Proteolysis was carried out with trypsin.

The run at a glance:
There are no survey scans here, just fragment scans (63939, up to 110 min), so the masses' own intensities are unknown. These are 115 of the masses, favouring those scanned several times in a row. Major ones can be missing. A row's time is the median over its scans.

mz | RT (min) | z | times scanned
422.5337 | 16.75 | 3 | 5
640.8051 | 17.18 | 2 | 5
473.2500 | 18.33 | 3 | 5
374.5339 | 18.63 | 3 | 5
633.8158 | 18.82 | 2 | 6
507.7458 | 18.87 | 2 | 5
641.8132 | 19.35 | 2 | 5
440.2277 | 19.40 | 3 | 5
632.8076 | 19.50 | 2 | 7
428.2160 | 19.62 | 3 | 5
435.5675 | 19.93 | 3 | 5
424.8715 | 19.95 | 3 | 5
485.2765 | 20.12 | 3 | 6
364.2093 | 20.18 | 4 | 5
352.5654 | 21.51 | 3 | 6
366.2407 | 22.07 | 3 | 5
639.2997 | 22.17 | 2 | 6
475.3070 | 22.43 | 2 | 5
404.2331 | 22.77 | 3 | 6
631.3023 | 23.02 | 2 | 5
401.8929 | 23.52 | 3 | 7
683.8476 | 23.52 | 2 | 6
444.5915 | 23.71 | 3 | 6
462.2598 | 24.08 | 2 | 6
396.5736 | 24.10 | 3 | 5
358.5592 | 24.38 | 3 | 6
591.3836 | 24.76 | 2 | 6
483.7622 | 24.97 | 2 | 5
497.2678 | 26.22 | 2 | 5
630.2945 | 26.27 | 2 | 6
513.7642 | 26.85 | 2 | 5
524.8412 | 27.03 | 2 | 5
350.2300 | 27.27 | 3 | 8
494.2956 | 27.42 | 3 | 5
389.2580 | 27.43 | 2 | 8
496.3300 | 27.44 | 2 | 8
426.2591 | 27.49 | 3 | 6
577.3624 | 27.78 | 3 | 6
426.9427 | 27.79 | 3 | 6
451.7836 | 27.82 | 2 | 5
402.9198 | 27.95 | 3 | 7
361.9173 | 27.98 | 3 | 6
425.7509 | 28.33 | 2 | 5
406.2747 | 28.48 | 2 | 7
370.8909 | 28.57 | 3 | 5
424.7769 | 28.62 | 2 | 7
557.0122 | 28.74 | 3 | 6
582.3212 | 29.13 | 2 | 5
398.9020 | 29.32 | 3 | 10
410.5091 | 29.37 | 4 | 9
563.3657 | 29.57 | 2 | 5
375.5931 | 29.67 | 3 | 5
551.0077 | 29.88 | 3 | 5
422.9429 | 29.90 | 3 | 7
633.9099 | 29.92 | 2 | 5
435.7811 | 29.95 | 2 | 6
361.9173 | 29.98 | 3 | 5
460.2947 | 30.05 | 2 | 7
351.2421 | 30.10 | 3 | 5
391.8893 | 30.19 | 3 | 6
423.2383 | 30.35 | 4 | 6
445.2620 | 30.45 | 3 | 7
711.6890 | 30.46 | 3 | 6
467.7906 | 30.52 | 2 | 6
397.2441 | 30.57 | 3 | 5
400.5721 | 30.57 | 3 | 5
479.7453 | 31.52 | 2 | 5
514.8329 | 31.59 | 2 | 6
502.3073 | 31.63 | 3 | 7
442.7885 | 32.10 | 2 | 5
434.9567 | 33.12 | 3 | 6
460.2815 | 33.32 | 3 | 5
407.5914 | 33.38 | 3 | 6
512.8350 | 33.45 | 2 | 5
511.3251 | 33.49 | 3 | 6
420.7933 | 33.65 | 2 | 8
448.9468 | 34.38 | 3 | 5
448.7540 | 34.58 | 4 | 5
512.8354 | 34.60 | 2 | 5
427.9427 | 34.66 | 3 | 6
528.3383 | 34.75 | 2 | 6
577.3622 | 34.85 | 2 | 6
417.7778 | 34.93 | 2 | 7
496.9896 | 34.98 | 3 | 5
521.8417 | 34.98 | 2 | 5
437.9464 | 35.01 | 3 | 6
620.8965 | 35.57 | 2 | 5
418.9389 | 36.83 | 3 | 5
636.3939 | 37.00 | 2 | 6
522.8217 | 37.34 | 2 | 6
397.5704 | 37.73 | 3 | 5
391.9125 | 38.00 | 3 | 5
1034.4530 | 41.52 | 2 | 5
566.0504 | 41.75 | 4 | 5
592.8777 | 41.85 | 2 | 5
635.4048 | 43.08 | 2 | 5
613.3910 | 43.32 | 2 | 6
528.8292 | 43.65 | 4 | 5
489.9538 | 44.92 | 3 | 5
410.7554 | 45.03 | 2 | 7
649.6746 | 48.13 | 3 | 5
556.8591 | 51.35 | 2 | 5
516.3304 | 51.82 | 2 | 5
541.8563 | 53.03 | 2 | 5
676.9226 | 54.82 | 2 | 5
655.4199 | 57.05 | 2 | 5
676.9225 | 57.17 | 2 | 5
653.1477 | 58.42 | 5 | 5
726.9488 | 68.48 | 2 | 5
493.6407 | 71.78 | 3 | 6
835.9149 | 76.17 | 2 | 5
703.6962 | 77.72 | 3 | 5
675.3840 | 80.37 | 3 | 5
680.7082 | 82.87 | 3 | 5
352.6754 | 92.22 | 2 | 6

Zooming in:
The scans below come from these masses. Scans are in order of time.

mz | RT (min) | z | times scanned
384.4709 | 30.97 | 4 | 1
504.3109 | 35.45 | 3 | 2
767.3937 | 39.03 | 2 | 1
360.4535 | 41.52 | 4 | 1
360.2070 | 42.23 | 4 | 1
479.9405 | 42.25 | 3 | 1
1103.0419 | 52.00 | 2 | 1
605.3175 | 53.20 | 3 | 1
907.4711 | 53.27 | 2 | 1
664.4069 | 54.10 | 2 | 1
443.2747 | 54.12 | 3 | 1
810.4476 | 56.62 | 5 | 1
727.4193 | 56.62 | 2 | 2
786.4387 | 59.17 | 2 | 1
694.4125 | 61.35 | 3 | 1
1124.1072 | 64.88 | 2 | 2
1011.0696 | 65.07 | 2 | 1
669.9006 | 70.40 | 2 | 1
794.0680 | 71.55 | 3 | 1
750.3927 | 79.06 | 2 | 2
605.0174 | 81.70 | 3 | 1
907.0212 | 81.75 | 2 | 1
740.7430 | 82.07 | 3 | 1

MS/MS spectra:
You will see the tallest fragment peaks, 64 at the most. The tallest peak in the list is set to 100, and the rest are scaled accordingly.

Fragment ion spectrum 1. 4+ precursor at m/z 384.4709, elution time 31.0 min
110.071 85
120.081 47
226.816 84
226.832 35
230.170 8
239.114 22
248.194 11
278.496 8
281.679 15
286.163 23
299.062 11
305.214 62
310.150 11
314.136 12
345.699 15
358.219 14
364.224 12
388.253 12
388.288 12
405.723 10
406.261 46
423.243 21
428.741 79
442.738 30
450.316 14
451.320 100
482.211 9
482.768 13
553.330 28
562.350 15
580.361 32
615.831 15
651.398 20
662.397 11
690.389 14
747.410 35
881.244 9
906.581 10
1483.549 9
Assignments: 110.071 is H immonium; 120.081 is F immonium; 281.679 is y2-H2O++; 305.214 is cleaved tag; 345.699 is b3++; 406.261 is b1; 423.243 is y5++; 442.738 is b5++; 451.320 is y1; 482.768 is y6-H2O++; 553.330 is b2; 562.350 is y2-H2O; 580.361 is y2; 651.398 is y3; 662.397 is a3; 690.389 is b3; 747.410 is b4
Possible peptides:
- (tmtpro)-TFHGHAEK(tmtpro) (0.99)

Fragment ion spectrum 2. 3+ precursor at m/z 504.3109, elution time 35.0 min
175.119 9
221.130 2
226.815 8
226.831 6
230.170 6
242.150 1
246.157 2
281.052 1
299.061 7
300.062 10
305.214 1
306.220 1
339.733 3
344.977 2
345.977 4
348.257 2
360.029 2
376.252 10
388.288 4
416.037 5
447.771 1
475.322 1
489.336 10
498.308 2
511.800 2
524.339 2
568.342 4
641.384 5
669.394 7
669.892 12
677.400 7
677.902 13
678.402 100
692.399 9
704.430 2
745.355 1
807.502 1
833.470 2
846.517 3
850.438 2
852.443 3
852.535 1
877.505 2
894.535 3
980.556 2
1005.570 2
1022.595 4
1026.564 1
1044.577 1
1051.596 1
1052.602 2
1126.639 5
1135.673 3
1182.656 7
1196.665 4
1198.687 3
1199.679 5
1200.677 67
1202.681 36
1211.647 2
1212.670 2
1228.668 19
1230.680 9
Assignments: 175.119 is y1; 246.157 is y2; 305.214 is cleaved tag; 339.733 is y3++; 348.257 is a1; 376.252 is b1; 447.771 is y5++; 489.336 is b2; 498.308 is parent-H2O+++; 511.800 is y6++; 568.342 is y7++; 704.430 is b4; 807.502 is y4; 833.470 is b5; 877.505 is y5-NH3; 894.535 is y5; 1005.570 is y6-NH3; 1022.595 is y6; 1135.673 is y7
Possible peptides:
- (tmtpro)-AIQSEK(tmtpro)AR (0.90)

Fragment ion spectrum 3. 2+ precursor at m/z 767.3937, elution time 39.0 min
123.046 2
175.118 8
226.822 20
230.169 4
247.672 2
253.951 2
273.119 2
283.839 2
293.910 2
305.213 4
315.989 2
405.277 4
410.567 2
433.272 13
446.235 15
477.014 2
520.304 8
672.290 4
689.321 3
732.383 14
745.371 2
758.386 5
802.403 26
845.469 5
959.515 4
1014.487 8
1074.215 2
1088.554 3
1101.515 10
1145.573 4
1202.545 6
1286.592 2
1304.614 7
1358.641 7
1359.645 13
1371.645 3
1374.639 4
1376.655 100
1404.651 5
Assignments: 175.118 is y1; 273.119 is y2-NH3; 305.213 is cleaved tag; 405.277 is a1; 433.272 is b1; 446.235 is y4; 520.304 is b2; 672.290 is y6-NH3; 689.321 is y6; 732.383 is b4; 758.386 is parent-H2O++; 802.403 is y7; 845.469 is b5; 959.515 is b6; 1014.487 is y9; 1088.554 is b7; 1101.515 is y10; 1145.573 is b8
Possible peptides:
- (tmtpro)-QSPDINQ(deam)GVDR (0.98)

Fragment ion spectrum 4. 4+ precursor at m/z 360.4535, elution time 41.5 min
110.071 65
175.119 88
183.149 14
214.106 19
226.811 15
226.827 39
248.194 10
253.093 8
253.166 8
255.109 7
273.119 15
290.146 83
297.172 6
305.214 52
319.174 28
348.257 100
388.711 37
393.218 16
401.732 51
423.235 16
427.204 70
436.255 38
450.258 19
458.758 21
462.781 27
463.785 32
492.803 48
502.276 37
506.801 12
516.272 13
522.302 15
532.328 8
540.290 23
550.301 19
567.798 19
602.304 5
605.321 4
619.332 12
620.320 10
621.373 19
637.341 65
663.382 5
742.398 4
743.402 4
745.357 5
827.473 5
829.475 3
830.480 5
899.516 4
Assignments: nothing assigned
Possible peptides: not identified

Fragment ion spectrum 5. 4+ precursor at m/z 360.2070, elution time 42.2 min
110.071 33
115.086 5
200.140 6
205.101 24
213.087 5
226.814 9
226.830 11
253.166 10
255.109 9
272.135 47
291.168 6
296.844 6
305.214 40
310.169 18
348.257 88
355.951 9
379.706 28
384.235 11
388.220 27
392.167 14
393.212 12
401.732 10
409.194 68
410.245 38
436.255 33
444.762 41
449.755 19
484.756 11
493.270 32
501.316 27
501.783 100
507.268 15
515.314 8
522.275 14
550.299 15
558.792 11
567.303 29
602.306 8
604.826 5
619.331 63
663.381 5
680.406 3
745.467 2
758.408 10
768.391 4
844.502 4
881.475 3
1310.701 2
Assignments: 110.071 is H immonium; 205.101 is y3++; 255.109 is y2-NH3; 272.135 is y2; 296.844 is y7+++; 305.214 is cleaved tag; 310.169 is y5++; 355.951 is parent-NH3++++; 379.706 is y6-NH3++; 384.235 is int NIR; 388.220 is y6++; 392.167 is y3-NH3; 401.732 is b4-NH3++; 409.194 is y3; 410.245 is b4++; 436.255 is b1; 444.762 is y7++; 493.270 is y8-NH3++; 501.783 is y8++; 515.314 is b6++; 522.275 is y4; 550.299 is b2; 602.306 is y5-NH3; 619.331 is y5; 663.381 is b3; 758.408 is y6-NH3
Possible peptides:
- (tmtpro)-MNIRPLHD(-h2o)R (0.85)

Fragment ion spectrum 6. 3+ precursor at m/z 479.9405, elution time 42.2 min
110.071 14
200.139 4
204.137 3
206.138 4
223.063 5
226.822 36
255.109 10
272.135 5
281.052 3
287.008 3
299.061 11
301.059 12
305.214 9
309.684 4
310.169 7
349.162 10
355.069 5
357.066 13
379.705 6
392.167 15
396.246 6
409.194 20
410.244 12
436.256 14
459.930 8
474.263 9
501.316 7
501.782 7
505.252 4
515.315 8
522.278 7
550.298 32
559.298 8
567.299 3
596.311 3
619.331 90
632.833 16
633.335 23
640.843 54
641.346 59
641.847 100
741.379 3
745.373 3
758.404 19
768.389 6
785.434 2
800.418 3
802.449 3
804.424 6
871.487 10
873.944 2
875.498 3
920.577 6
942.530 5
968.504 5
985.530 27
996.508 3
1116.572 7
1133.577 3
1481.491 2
The same neutral mass as scan 5, at another charge and at about the same time. Shared peaks include that scan's b4++, b6++, y2, y3, y4, y5, y5++ and y8++.
Assignments: 110.071 is H immonium; 255.109 is y2-NH3; 272.135 is y2; 305.214 is cleaved tag; 310.169 is y5++; 379.705 is y6-NH3++; 392.167 is y3-NH3; 409.194 is y3; 410.244 is b4++; 436.256 is b1; 474.263 is parent-NH3+++; 501.782 is y8++; 505.252 is y4-NH3; 515.315 is b6++; 522.278 is y4; 550.298 is b2; 619.331 is y5; 758.404 is y6-NH3; 802.449 is b4-NH3; 871.487 is y7-NH3; 985.530 is y8-NH3
Possible peptides:
- (tmtpro)-MNIRPLHD(-h2o)R (0.75)

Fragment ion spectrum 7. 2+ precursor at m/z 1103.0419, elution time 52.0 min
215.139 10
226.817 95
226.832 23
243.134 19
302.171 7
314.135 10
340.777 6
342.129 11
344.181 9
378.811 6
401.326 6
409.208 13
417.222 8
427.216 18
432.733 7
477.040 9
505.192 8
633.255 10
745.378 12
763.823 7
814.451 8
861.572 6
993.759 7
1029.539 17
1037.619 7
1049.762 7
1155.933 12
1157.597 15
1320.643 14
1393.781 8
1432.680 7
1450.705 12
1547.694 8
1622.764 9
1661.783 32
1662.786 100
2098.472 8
Assignments: 215.139 is a2; 243.134 is b2; 302.171 is int TTV; 342.129 is int PDE; 344.181 is b3; 417.222 is y3; 427.216 is b4-H2O; 505.192 is int PDEY; 814.451 is y7; 1029.539 is y10; 1157.597 is y11; 1432.680 is y13-NH3; 1661.783 is y15
Possible peptides:
- LETTVPDEYQGSAVGQINQR (0.90)

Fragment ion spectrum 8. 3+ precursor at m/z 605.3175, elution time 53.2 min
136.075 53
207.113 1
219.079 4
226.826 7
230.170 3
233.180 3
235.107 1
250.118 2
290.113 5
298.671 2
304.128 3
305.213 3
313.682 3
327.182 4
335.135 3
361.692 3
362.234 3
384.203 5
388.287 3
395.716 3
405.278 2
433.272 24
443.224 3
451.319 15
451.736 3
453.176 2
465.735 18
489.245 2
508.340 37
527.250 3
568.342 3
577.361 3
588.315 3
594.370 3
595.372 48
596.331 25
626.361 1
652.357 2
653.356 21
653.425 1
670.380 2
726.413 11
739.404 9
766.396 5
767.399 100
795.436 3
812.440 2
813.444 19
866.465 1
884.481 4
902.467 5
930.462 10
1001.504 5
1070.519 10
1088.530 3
Assignments: 136.075 is Y immonium; 207.113 is int AY-CO; 219.079 is int SM; 235.107 is int AY; 305.213 is cleaved tag; 335.135 is int YGN; 362.234 is b1; 405.278 is a2; 433.272 is b2; 451.319 is y1; 453.176 is int YASM; 508.340 is y2; 568.342 is a3; 577.361 is y3-H2O; 595.372 is y3; 596.331 is b3; 653.356 is b4; 726.413 is y4; 739.404 is a5; 767.399 is b5; 795.436 is y5-H2O; 813.444 is y5; 866.465 is y6-H2O; 884.481 is y6; 902.467 is a6; 930.462 is b6; 1001.504 is b7; 1070.519 is b8-H2O; 1088.530 is b8
Possible peptides:
- (tmtpro)-GAYGNYASMSGK(tmtpro) (0.99)

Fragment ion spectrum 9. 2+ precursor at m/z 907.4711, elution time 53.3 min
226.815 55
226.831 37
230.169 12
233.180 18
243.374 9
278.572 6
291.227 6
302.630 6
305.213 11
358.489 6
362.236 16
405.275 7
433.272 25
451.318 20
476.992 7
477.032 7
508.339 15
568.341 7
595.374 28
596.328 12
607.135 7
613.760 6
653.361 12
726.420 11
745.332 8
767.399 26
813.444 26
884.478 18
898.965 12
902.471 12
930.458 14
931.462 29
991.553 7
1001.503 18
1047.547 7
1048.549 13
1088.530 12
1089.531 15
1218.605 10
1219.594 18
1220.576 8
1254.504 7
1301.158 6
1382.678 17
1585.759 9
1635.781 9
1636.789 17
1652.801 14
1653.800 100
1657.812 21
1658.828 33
The same neutral mass as scan 8, in a different charge state and at about the same time. The peaks in common include that scan's b7, b8, y1, y2, y3, y4, y5 and y6.
Assignments: 305.213 is cleaved tag; 362.236 is b1; 405.275 is a2; 433.272 is b2; 451.318 is y1; 508.339 is y2; 568.341 is a3; 595.374 is y3; 596.328 is b3; 653.361 is b4; 726.420 is y4; 767.399 is b5; 813.444 is y5; 884.478 is y6; 898.965 is parent-NH3++; 902.471 is a6; 930.458 is b6; 1001.503 is b7; 1047.547 is y7; 1088.530 is b8; 1089.531 is b8 M+1; 1218.605 is y9
Possible peptides:
- (tmtpro)-GAYGNYASMSGK(tmtpro) (0.99)

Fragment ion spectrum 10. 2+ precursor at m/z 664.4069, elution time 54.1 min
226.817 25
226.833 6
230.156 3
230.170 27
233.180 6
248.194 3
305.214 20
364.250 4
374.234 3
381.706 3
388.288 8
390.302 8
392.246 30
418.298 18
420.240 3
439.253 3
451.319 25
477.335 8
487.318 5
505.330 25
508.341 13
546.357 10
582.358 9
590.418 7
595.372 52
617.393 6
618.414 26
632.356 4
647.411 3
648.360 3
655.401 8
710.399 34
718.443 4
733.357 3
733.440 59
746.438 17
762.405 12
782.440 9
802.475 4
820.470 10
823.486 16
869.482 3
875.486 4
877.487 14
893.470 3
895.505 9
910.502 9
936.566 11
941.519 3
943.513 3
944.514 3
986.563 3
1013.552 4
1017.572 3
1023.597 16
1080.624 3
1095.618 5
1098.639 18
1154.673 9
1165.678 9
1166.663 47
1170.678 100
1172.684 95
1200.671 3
Assignments: 305.214 is cleaved tag; 364.250 is a1; 392.246 is b1; 451.319 is y1; 477.335 is a2; 487.318 is b2-H2O; 505.330 is b2; 508.341 is y2; 590.418 is a3; 595.372 is y3; 618.414 is b3; 655.401 is parent-H2O++; 710.399 is y4; 733.440 is b4; 820.470 is b5; 823.486 is y5; 877.487 is b6; 936.566 is y6
Possible peptides:
- (tmtpro)-SLIDSGK(tmtpro) (0.95)

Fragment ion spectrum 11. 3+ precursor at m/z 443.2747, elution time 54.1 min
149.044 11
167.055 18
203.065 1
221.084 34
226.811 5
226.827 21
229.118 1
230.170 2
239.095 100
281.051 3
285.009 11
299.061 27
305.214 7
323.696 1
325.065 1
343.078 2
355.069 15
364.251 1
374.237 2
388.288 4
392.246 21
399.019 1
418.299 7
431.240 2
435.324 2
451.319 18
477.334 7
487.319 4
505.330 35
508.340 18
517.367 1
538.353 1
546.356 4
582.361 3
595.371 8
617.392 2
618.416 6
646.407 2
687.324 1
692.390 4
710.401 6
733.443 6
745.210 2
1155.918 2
The same neutral mass as scan 10, at another charge and at about the same time. Recurring here: scan 10's b1, b2, b3, b4, y1, y2, y3 and y4.
Assignments: 305.214 is cleaved tag; 364.251 is a1; 392.246 is b1; 451.319 is y1; 477.334 is a2; 487.319 is b2-H2O; 505.330 is b2; 508.340 is y2; 595.371 is y3; 618.416 is b3; 692.390 is y4-H2O; 710.401 is y4; 733.443 is b4
Possible peptides:
- (tmtpro)-SLIDSGK(tmtpro) (0.95)

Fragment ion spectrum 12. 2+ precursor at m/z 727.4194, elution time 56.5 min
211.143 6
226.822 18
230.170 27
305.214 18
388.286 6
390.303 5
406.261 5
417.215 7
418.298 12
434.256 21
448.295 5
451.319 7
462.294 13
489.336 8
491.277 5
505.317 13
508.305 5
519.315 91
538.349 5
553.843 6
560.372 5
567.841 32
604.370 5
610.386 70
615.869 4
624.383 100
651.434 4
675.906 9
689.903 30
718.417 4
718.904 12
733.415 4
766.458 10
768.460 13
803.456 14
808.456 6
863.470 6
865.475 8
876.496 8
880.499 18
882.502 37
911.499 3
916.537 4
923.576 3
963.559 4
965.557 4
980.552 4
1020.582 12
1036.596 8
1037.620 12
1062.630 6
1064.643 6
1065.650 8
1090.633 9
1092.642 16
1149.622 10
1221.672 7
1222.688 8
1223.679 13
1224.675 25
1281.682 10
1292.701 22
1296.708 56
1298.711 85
Assignments: 305.214 is cleaved tag; 406.261 is a1; 417.215 is y4; 434.256 is b1; 491.277 is b2; 519.315 is b4++; 567.841 is b5++; 604.370 is int GK(tmtpro)N; 615.869 is b6-NH3++; 624.383 is b6++; 689.903 is b7++; 718.417 is parent-H2O++; 718.904 is parent-NH3++; 923.576 is b3; 963.559 is y6; 1020.582 is y7; 1037.620 is b4
Possible peptides:
- (tmtpro)-EGK(tmtpro)NPLMG (0.99)
Apparently also in the isolation window: (tmtpro)-IAAGADISK(tmtpro), charge 2, m/z 727.45; its peaks: 451.319 is y1; 489.336 is b2; 538.349 is y2; 560.372 is b3; 651.434 is y3; 766.458 is y4; 803.456 is b6; 916.537 is b7; 965.557 is y7; 1036.596 is y8

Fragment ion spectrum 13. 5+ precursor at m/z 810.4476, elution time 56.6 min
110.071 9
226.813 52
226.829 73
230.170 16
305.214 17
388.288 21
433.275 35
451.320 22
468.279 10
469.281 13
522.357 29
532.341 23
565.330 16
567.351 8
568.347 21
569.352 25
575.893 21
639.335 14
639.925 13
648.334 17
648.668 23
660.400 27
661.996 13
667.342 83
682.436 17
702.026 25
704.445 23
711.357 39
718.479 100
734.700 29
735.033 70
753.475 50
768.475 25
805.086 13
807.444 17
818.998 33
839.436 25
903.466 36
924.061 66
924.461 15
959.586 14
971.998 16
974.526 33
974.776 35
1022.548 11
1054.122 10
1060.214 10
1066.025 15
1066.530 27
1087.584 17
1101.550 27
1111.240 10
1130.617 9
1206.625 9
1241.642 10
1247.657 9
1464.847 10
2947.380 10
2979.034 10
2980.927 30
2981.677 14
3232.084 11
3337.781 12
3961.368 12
Assignments: 110.071 is H immonium; 305.214 is cleaved tag; 433.275 is b1; 451.320 is y1; 522.357 is y2; 532.341 is b2; 575.893 is y5++; 639.925 is y6++; 648.334 is b13+++; 648.668 is b13+++ M+1; 660.400 is b3; 667.342 is b14+++; 704.445 is y7++; 718.479 is y4; 734.700 is b16+++; 735.033 is b16+++ M+1; 768.475 is y8++; 818.998 is y9++; 839.436 is b11++; 903.466 is b12++; 924.061 is y11++; 959.586 is y12++; 971.998 is b13++; 1066.025 is b15++; 1066.530 is b15++ M+1; 1087.584 is y23+++; 1101.550 is b16++; 1206.625 is b18++
Possible peptides:
- (tmtpro)-QVQQPVMDRYQQHGMAPLTQEQK(tmtpro)PVAK(tmtpro) (0.99)

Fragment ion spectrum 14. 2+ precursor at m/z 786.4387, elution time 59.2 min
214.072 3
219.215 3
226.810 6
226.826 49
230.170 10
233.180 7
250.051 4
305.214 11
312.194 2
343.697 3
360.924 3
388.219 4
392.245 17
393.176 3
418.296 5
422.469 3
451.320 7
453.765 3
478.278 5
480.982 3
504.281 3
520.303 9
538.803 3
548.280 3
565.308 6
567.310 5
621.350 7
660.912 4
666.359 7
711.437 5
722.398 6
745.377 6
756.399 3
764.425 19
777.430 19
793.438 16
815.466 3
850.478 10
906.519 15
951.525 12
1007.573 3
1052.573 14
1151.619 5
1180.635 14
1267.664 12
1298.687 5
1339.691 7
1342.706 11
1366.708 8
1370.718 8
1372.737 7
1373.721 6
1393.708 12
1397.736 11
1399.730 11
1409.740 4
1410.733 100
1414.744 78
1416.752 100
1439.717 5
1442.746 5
Assignments: 305.214 is cleaved tag; 392.245 is b1; 393.176 is int TSGF; 478.278 is y4; 520.303 is b2; 548.280 is y5-NH3; 565.308 is y5; 621.350 is b3; 666.359 is y6; 722.398 is b4; 777.430 is parent-H2O++; 793.438 is b5; 850.478 is y8; 906.519 is b6; 951.525 is y9; 1007.573 is b7; 1052.573 is y10; 1151.619 is b9; 1180.635 is y11; 1298.687 is b10
Possible peptides:
- (tmtpro)-SQTTALTSGFVR (0.99)

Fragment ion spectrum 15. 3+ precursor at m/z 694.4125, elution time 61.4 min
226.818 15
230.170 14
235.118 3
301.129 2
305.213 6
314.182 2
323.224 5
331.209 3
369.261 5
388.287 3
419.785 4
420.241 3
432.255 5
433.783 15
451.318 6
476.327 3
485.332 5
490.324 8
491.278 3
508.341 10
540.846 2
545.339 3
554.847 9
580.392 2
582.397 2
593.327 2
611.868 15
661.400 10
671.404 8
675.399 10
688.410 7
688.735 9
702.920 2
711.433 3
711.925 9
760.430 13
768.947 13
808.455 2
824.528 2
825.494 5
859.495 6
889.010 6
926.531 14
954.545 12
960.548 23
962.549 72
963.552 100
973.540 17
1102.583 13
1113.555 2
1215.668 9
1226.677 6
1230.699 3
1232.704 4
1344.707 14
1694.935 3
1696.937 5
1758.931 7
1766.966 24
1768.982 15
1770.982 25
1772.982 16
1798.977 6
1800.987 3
Assignments: 305.213 is cleaved tag; 314.182 is y3-NH3; 331.209 is y3; 369.261 is b1++; 432.255 is y4; 433.783 is b2++; 490.324 is b3++; 545.339 is y5; 554.847 is b4++; 611.868 is b5++; 661.400 is b6++; 688.410 is parent-H2O+++; 688.735 is parent-NH3+++; 702.920 is b7-H2O++; 711.925 is b7++; 760.430 is y7; 768.947 is b8++; 825.494 is b9++; 859.495 is y8; 973.540 is y9; 1102.583 is y10; 1215.668 is y11; 1344.707 is y12
Possible peptides:
- (tmtpro)-K(tmtpro)EIENVTNITGVR (0.99)

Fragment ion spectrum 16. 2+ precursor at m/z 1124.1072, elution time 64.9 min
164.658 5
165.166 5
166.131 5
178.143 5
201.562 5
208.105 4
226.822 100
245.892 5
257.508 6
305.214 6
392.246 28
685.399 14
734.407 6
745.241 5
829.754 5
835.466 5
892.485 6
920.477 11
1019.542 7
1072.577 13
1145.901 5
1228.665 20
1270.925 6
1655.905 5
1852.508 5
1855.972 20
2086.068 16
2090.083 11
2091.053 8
Assignments: 305.214 is cleaved tag; 392.246 is b1; 685.399 is y6; 734.407 is b5; 892.485 is a6; 920.477 is b6; 1019.542 is b7; 1072.577 is y10; 1228.665 is y12; 1855.972 is y18
Possible peptides:
- (tmtpro)-SPTGSWVGVNTATPNTVVR (0.90)

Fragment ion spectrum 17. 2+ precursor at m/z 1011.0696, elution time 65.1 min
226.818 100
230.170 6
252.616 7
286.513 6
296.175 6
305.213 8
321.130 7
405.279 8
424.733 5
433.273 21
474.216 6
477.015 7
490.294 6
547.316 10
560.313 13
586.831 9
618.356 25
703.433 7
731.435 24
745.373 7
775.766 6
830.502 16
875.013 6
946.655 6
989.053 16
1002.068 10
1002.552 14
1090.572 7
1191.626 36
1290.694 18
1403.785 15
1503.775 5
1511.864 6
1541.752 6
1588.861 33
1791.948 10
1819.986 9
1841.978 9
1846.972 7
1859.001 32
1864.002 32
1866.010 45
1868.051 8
Assignments: 305.213 is cleaved tag; 405.279 is a1; 433.273 is b1; 490.294 is b2; 547.316 is b3; 560.313 is y5; 618.356 is b4; 731.435 is b5; 830.502 is b6; 1002.068 is parent-H2O++; 1002.552 is parent-NH3++; 1090.572 is y11; 1191.626 is y12; 1290.694 is y13; 1403.785 is y14; 1588.861 is y17
Possible peptides:
- (tmtpro)-QGGALVTSTAATVTGINR (0.90)

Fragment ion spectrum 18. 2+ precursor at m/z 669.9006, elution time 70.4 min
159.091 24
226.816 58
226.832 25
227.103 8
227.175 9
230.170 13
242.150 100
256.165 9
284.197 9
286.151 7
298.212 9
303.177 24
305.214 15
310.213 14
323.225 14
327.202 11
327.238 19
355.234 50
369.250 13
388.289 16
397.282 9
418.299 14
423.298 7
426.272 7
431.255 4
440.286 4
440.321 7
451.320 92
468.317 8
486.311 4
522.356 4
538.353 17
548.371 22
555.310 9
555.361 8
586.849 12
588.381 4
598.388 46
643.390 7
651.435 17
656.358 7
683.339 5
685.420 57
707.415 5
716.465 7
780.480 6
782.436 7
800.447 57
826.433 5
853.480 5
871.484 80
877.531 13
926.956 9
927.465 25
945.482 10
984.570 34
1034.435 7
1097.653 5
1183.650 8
Assignments: 227.175 is int LL; 242.150 is b3; 284.197 is int AVL; 298.212 is int LLA; 305.214 is cleaved tag; 327.238 is a4; 355.234 is b4; 397.282 is int AVLL; 440.321 is a5; 451.320 is y1; 468.317 is b5; 598.388 is y2; 685.420 is y3; 782.436 is y4-H2O; 800.447 is y4; 853.480 is y5-H2O; 871.484 is y5; 984.570 is y6; 1097.653 is y7
Possible peptides:
- AAVLLADSFK(tmtpro) (0.99)

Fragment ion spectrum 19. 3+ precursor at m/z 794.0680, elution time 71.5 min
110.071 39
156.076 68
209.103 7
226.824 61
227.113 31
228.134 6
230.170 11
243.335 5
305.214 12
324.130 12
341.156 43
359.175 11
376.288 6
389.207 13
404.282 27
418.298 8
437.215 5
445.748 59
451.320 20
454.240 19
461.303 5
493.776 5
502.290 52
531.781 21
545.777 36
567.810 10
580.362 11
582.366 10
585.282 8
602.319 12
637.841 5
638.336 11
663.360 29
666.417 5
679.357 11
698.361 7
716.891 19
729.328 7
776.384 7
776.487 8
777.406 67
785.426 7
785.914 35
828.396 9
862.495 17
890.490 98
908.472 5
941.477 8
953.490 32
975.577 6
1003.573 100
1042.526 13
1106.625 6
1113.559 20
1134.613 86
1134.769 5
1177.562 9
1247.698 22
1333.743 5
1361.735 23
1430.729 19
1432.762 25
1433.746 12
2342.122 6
Assignments: 110.071 is H immonium; 305.214 is cleaved tag; 418.298 is b1; 545.777 is b7++; 602.319 is b8++; 637.841 is b9++; 666.417 is b3; 679.357 is b10-H2O++; 729.328 is y6-CH4SO; 785.426 is b12-H2O++; 828.396 is y7-CH4SO; 941.477 is y8-CH4SO; 953.490 is b6; 1042.526 is y9-CH4SO; 1113.559 is y10-CH4SO; 1177.562 is y10
Possible peptides:
- (tmtpro)-LTFDGDHLATIVNM(ox)ENNR (0.90)

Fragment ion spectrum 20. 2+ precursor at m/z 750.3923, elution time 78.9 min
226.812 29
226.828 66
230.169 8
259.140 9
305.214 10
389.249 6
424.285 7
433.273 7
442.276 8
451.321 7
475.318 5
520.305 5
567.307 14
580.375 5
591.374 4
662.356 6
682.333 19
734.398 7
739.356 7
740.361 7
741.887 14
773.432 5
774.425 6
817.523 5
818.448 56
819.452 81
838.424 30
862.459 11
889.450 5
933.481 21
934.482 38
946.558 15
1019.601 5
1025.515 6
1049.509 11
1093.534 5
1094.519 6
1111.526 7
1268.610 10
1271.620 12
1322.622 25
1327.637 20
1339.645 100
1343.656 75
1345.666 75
Assignments: 259.140 is y2-NH3; 305.214 is cleaved tag; 389.249 is y3; 424.285 is a1; 567.307 is b2; 662.356 is y5; 682.333 is b3; 739.356 is b4; 818.448 is y7; 838.424 is b5; 933.481 is y8; 1111.526 is b7
Possible peptides:
- (tmtpro)-FDDGVWSLTR (0.99)
Apparently also in the isolation window: (tmtpro)-QSVDQPVQTGYK(tmtpro)AVDSMIPIGR, charge 4, m/z 750.16; its peaks: 442.276 is y4; 520.305 is b2; 734.398 is b4; 773.432 is y7; 862.459 is b5

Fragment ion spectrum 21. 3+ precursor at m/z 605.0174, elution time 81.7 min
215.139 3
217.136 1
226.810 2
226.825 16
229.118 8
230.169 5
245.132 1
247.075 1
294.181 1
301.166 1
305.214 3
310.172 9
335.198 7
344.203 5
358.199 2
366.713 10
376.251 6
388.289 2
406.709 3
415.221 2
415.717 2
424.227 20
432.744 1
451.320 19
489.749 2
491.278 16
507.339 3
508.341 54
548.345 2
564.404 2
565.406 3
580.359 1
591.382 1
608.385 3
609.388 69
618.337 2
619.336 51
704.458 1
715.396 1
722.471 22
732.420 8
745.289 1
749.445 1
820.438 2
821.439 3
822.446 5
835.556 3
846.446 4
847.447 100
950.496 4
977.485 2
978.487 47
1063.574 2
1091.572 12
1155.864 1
Assignments: 215.139 is int IT; 217.136 is int ML-CO; 229.118 is int ID; 245.132 is int ML; 247.075 is int DM; 305.214 is cleaved tag; 376.251 is b1; 451.320 is y1; 491.278 is b2; 508.341 is y2; 591.382 is y3-H2O; 609.388 is y3; 619.336 is b3; 704.458 is y4-H2O; 715.396 is b4-NH3; 722.471 is y4; 732.420 is b4; 835.556 is y5; 847.447 is b5; 950.496 is a6; 978.487 is b6; 1063.574 is a7; 1091.572 is b7
Possible peptides:
- (tmtpro)-ADQIDMLITGK(tmtpro) (0.99)

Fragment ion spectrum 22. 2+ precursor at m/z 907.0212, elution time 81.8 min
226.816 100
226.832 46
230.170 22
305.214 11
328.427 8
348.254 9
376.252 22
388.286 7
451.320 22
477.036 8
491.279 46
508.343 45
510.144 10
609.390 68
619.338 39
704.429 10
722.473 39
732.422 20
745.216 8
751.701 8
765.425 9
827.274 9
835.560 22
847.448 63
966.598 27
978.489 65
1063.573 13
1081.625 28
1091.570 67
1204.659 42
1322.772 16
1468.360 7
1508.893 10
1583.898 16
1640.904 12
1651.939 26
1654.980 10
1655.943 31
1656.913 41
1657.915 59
The same neutral mass as scan 21, in a different charge state and at about the same time. The peaks in common include scan 21's b5, b6, b7, y1, y2, y3, y4 and y5.
Assignments: 305.214 is cleaved tag; 348.254 is a1; 376.252 is b1; 451.320 is y1; 491.279 is b2; 508.343 is y2; 609.390 is y3; 619.338 is b3; 704.429 is a4; 722.473 is y4; 732.422 is b4; 835.560 is y5; 847.448 is b5; 966.598 is y6; 978.489 is b6; 1063.573 is a7; 1081.625 is y7; 1091.570 is b7; 1204.659 is b8; 1322.772 is y9
Possible peptides:
- (tmtpro)-ADQIDMLITGK(tmtpro) (0.99)

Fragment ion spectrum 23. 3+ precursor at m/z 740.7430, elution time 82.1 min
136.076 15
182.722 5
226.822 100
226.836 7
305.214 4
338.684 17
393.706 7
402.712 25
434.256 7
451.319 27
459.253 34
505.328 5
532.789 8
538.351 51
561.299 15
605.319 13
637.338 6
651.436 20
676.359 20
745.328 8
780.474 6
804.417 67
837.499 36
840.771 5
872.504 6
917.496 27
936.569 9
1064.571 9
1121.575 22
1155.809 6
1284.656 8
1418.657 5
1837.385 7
Assignments: 136.076 is Y immonium; 305.214 is cleaved tag; 434.256 is b1; 451.319 is y1; 538.351 is y2; 605.319 is b3; 651.436 is y3; 676.359 is b4; 780.474 is y4; 804.417 is b5; 837.499 is y5; 917.496 is b6; 936.569 is y6; 1064.571 is b7; 1284.656 is b9
Possible peptides:
- (tmtpro)-ENGAQLFGYVGEISK(tmtpro) (0.99)

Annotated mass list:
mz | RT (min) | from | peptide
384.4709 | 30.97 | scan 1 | (tmtpro)-TFHGHAEK(tmtpro)
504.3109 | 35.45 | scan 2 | (tmtpro)-AIQSEK(tmtpro)AR
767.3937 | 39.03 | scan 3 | (tmtpro)-QSPDINQ(deam)GVDR
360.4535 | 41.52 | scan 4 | unknown
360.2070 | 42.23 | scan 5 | (tmtpro)-MNIRPLHD(-h2o)R
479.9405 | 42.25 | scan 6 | (tmtpro)-MNIRPLHD(-h2o)R (uncertain)
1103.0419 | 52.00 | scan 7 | LETTVPDEYQGSAVGQINQR
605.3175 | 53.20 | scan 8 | (tmtpro)-GAYGNYASMSGK(tmtpro)
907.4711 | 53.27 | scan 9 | (tmtpro)-GAYGNYASMSGK(tmtpro)
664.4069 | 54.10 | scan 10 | (tmtpro)-SLIDSGK(tmtpro)
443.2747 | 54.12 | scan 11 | (tmtpro)-SLIDSGK(tmtpro)
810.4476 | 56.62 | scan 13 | (tmtpro)-QVQQPVMDRYQQHGMAPLTQEQK(tmtpro)PVAK(tmtpro)
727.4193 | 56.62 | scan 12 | (tmtpro)-EGK(tmtpro)NPLMG
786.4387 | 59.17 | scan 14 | (tmtpro)-SQTTALTSGFVR
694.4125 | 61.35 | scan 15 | (tmtpro)-K(tmtpro)EIENVTNITGVR
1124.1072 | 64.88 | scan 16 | (tmtpro)-SPTGSWVGVNTATPNTVVR
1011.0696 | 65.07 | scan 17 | (tmtpro)-QGGALVTSTAATVTGINR
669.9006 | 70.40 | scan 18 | AAVLLADSFK(tmtpro)
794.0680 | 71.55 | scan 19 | (tmtpro)-LTFDGDHLATIVNM(ox)ENNR
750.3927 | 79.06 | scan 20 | (tmtpro)-FDDGVWSLTR
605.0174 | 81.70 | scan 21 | (tmtpro)-ADQIDMLITGK(tmtpro)
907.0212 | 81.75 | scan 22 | (tmtpro)-ADQIDMLITGK(tmtpro)
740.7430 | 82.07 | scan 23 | (tmtpro)-ENGAQLFGYVGEISK(tmtpro)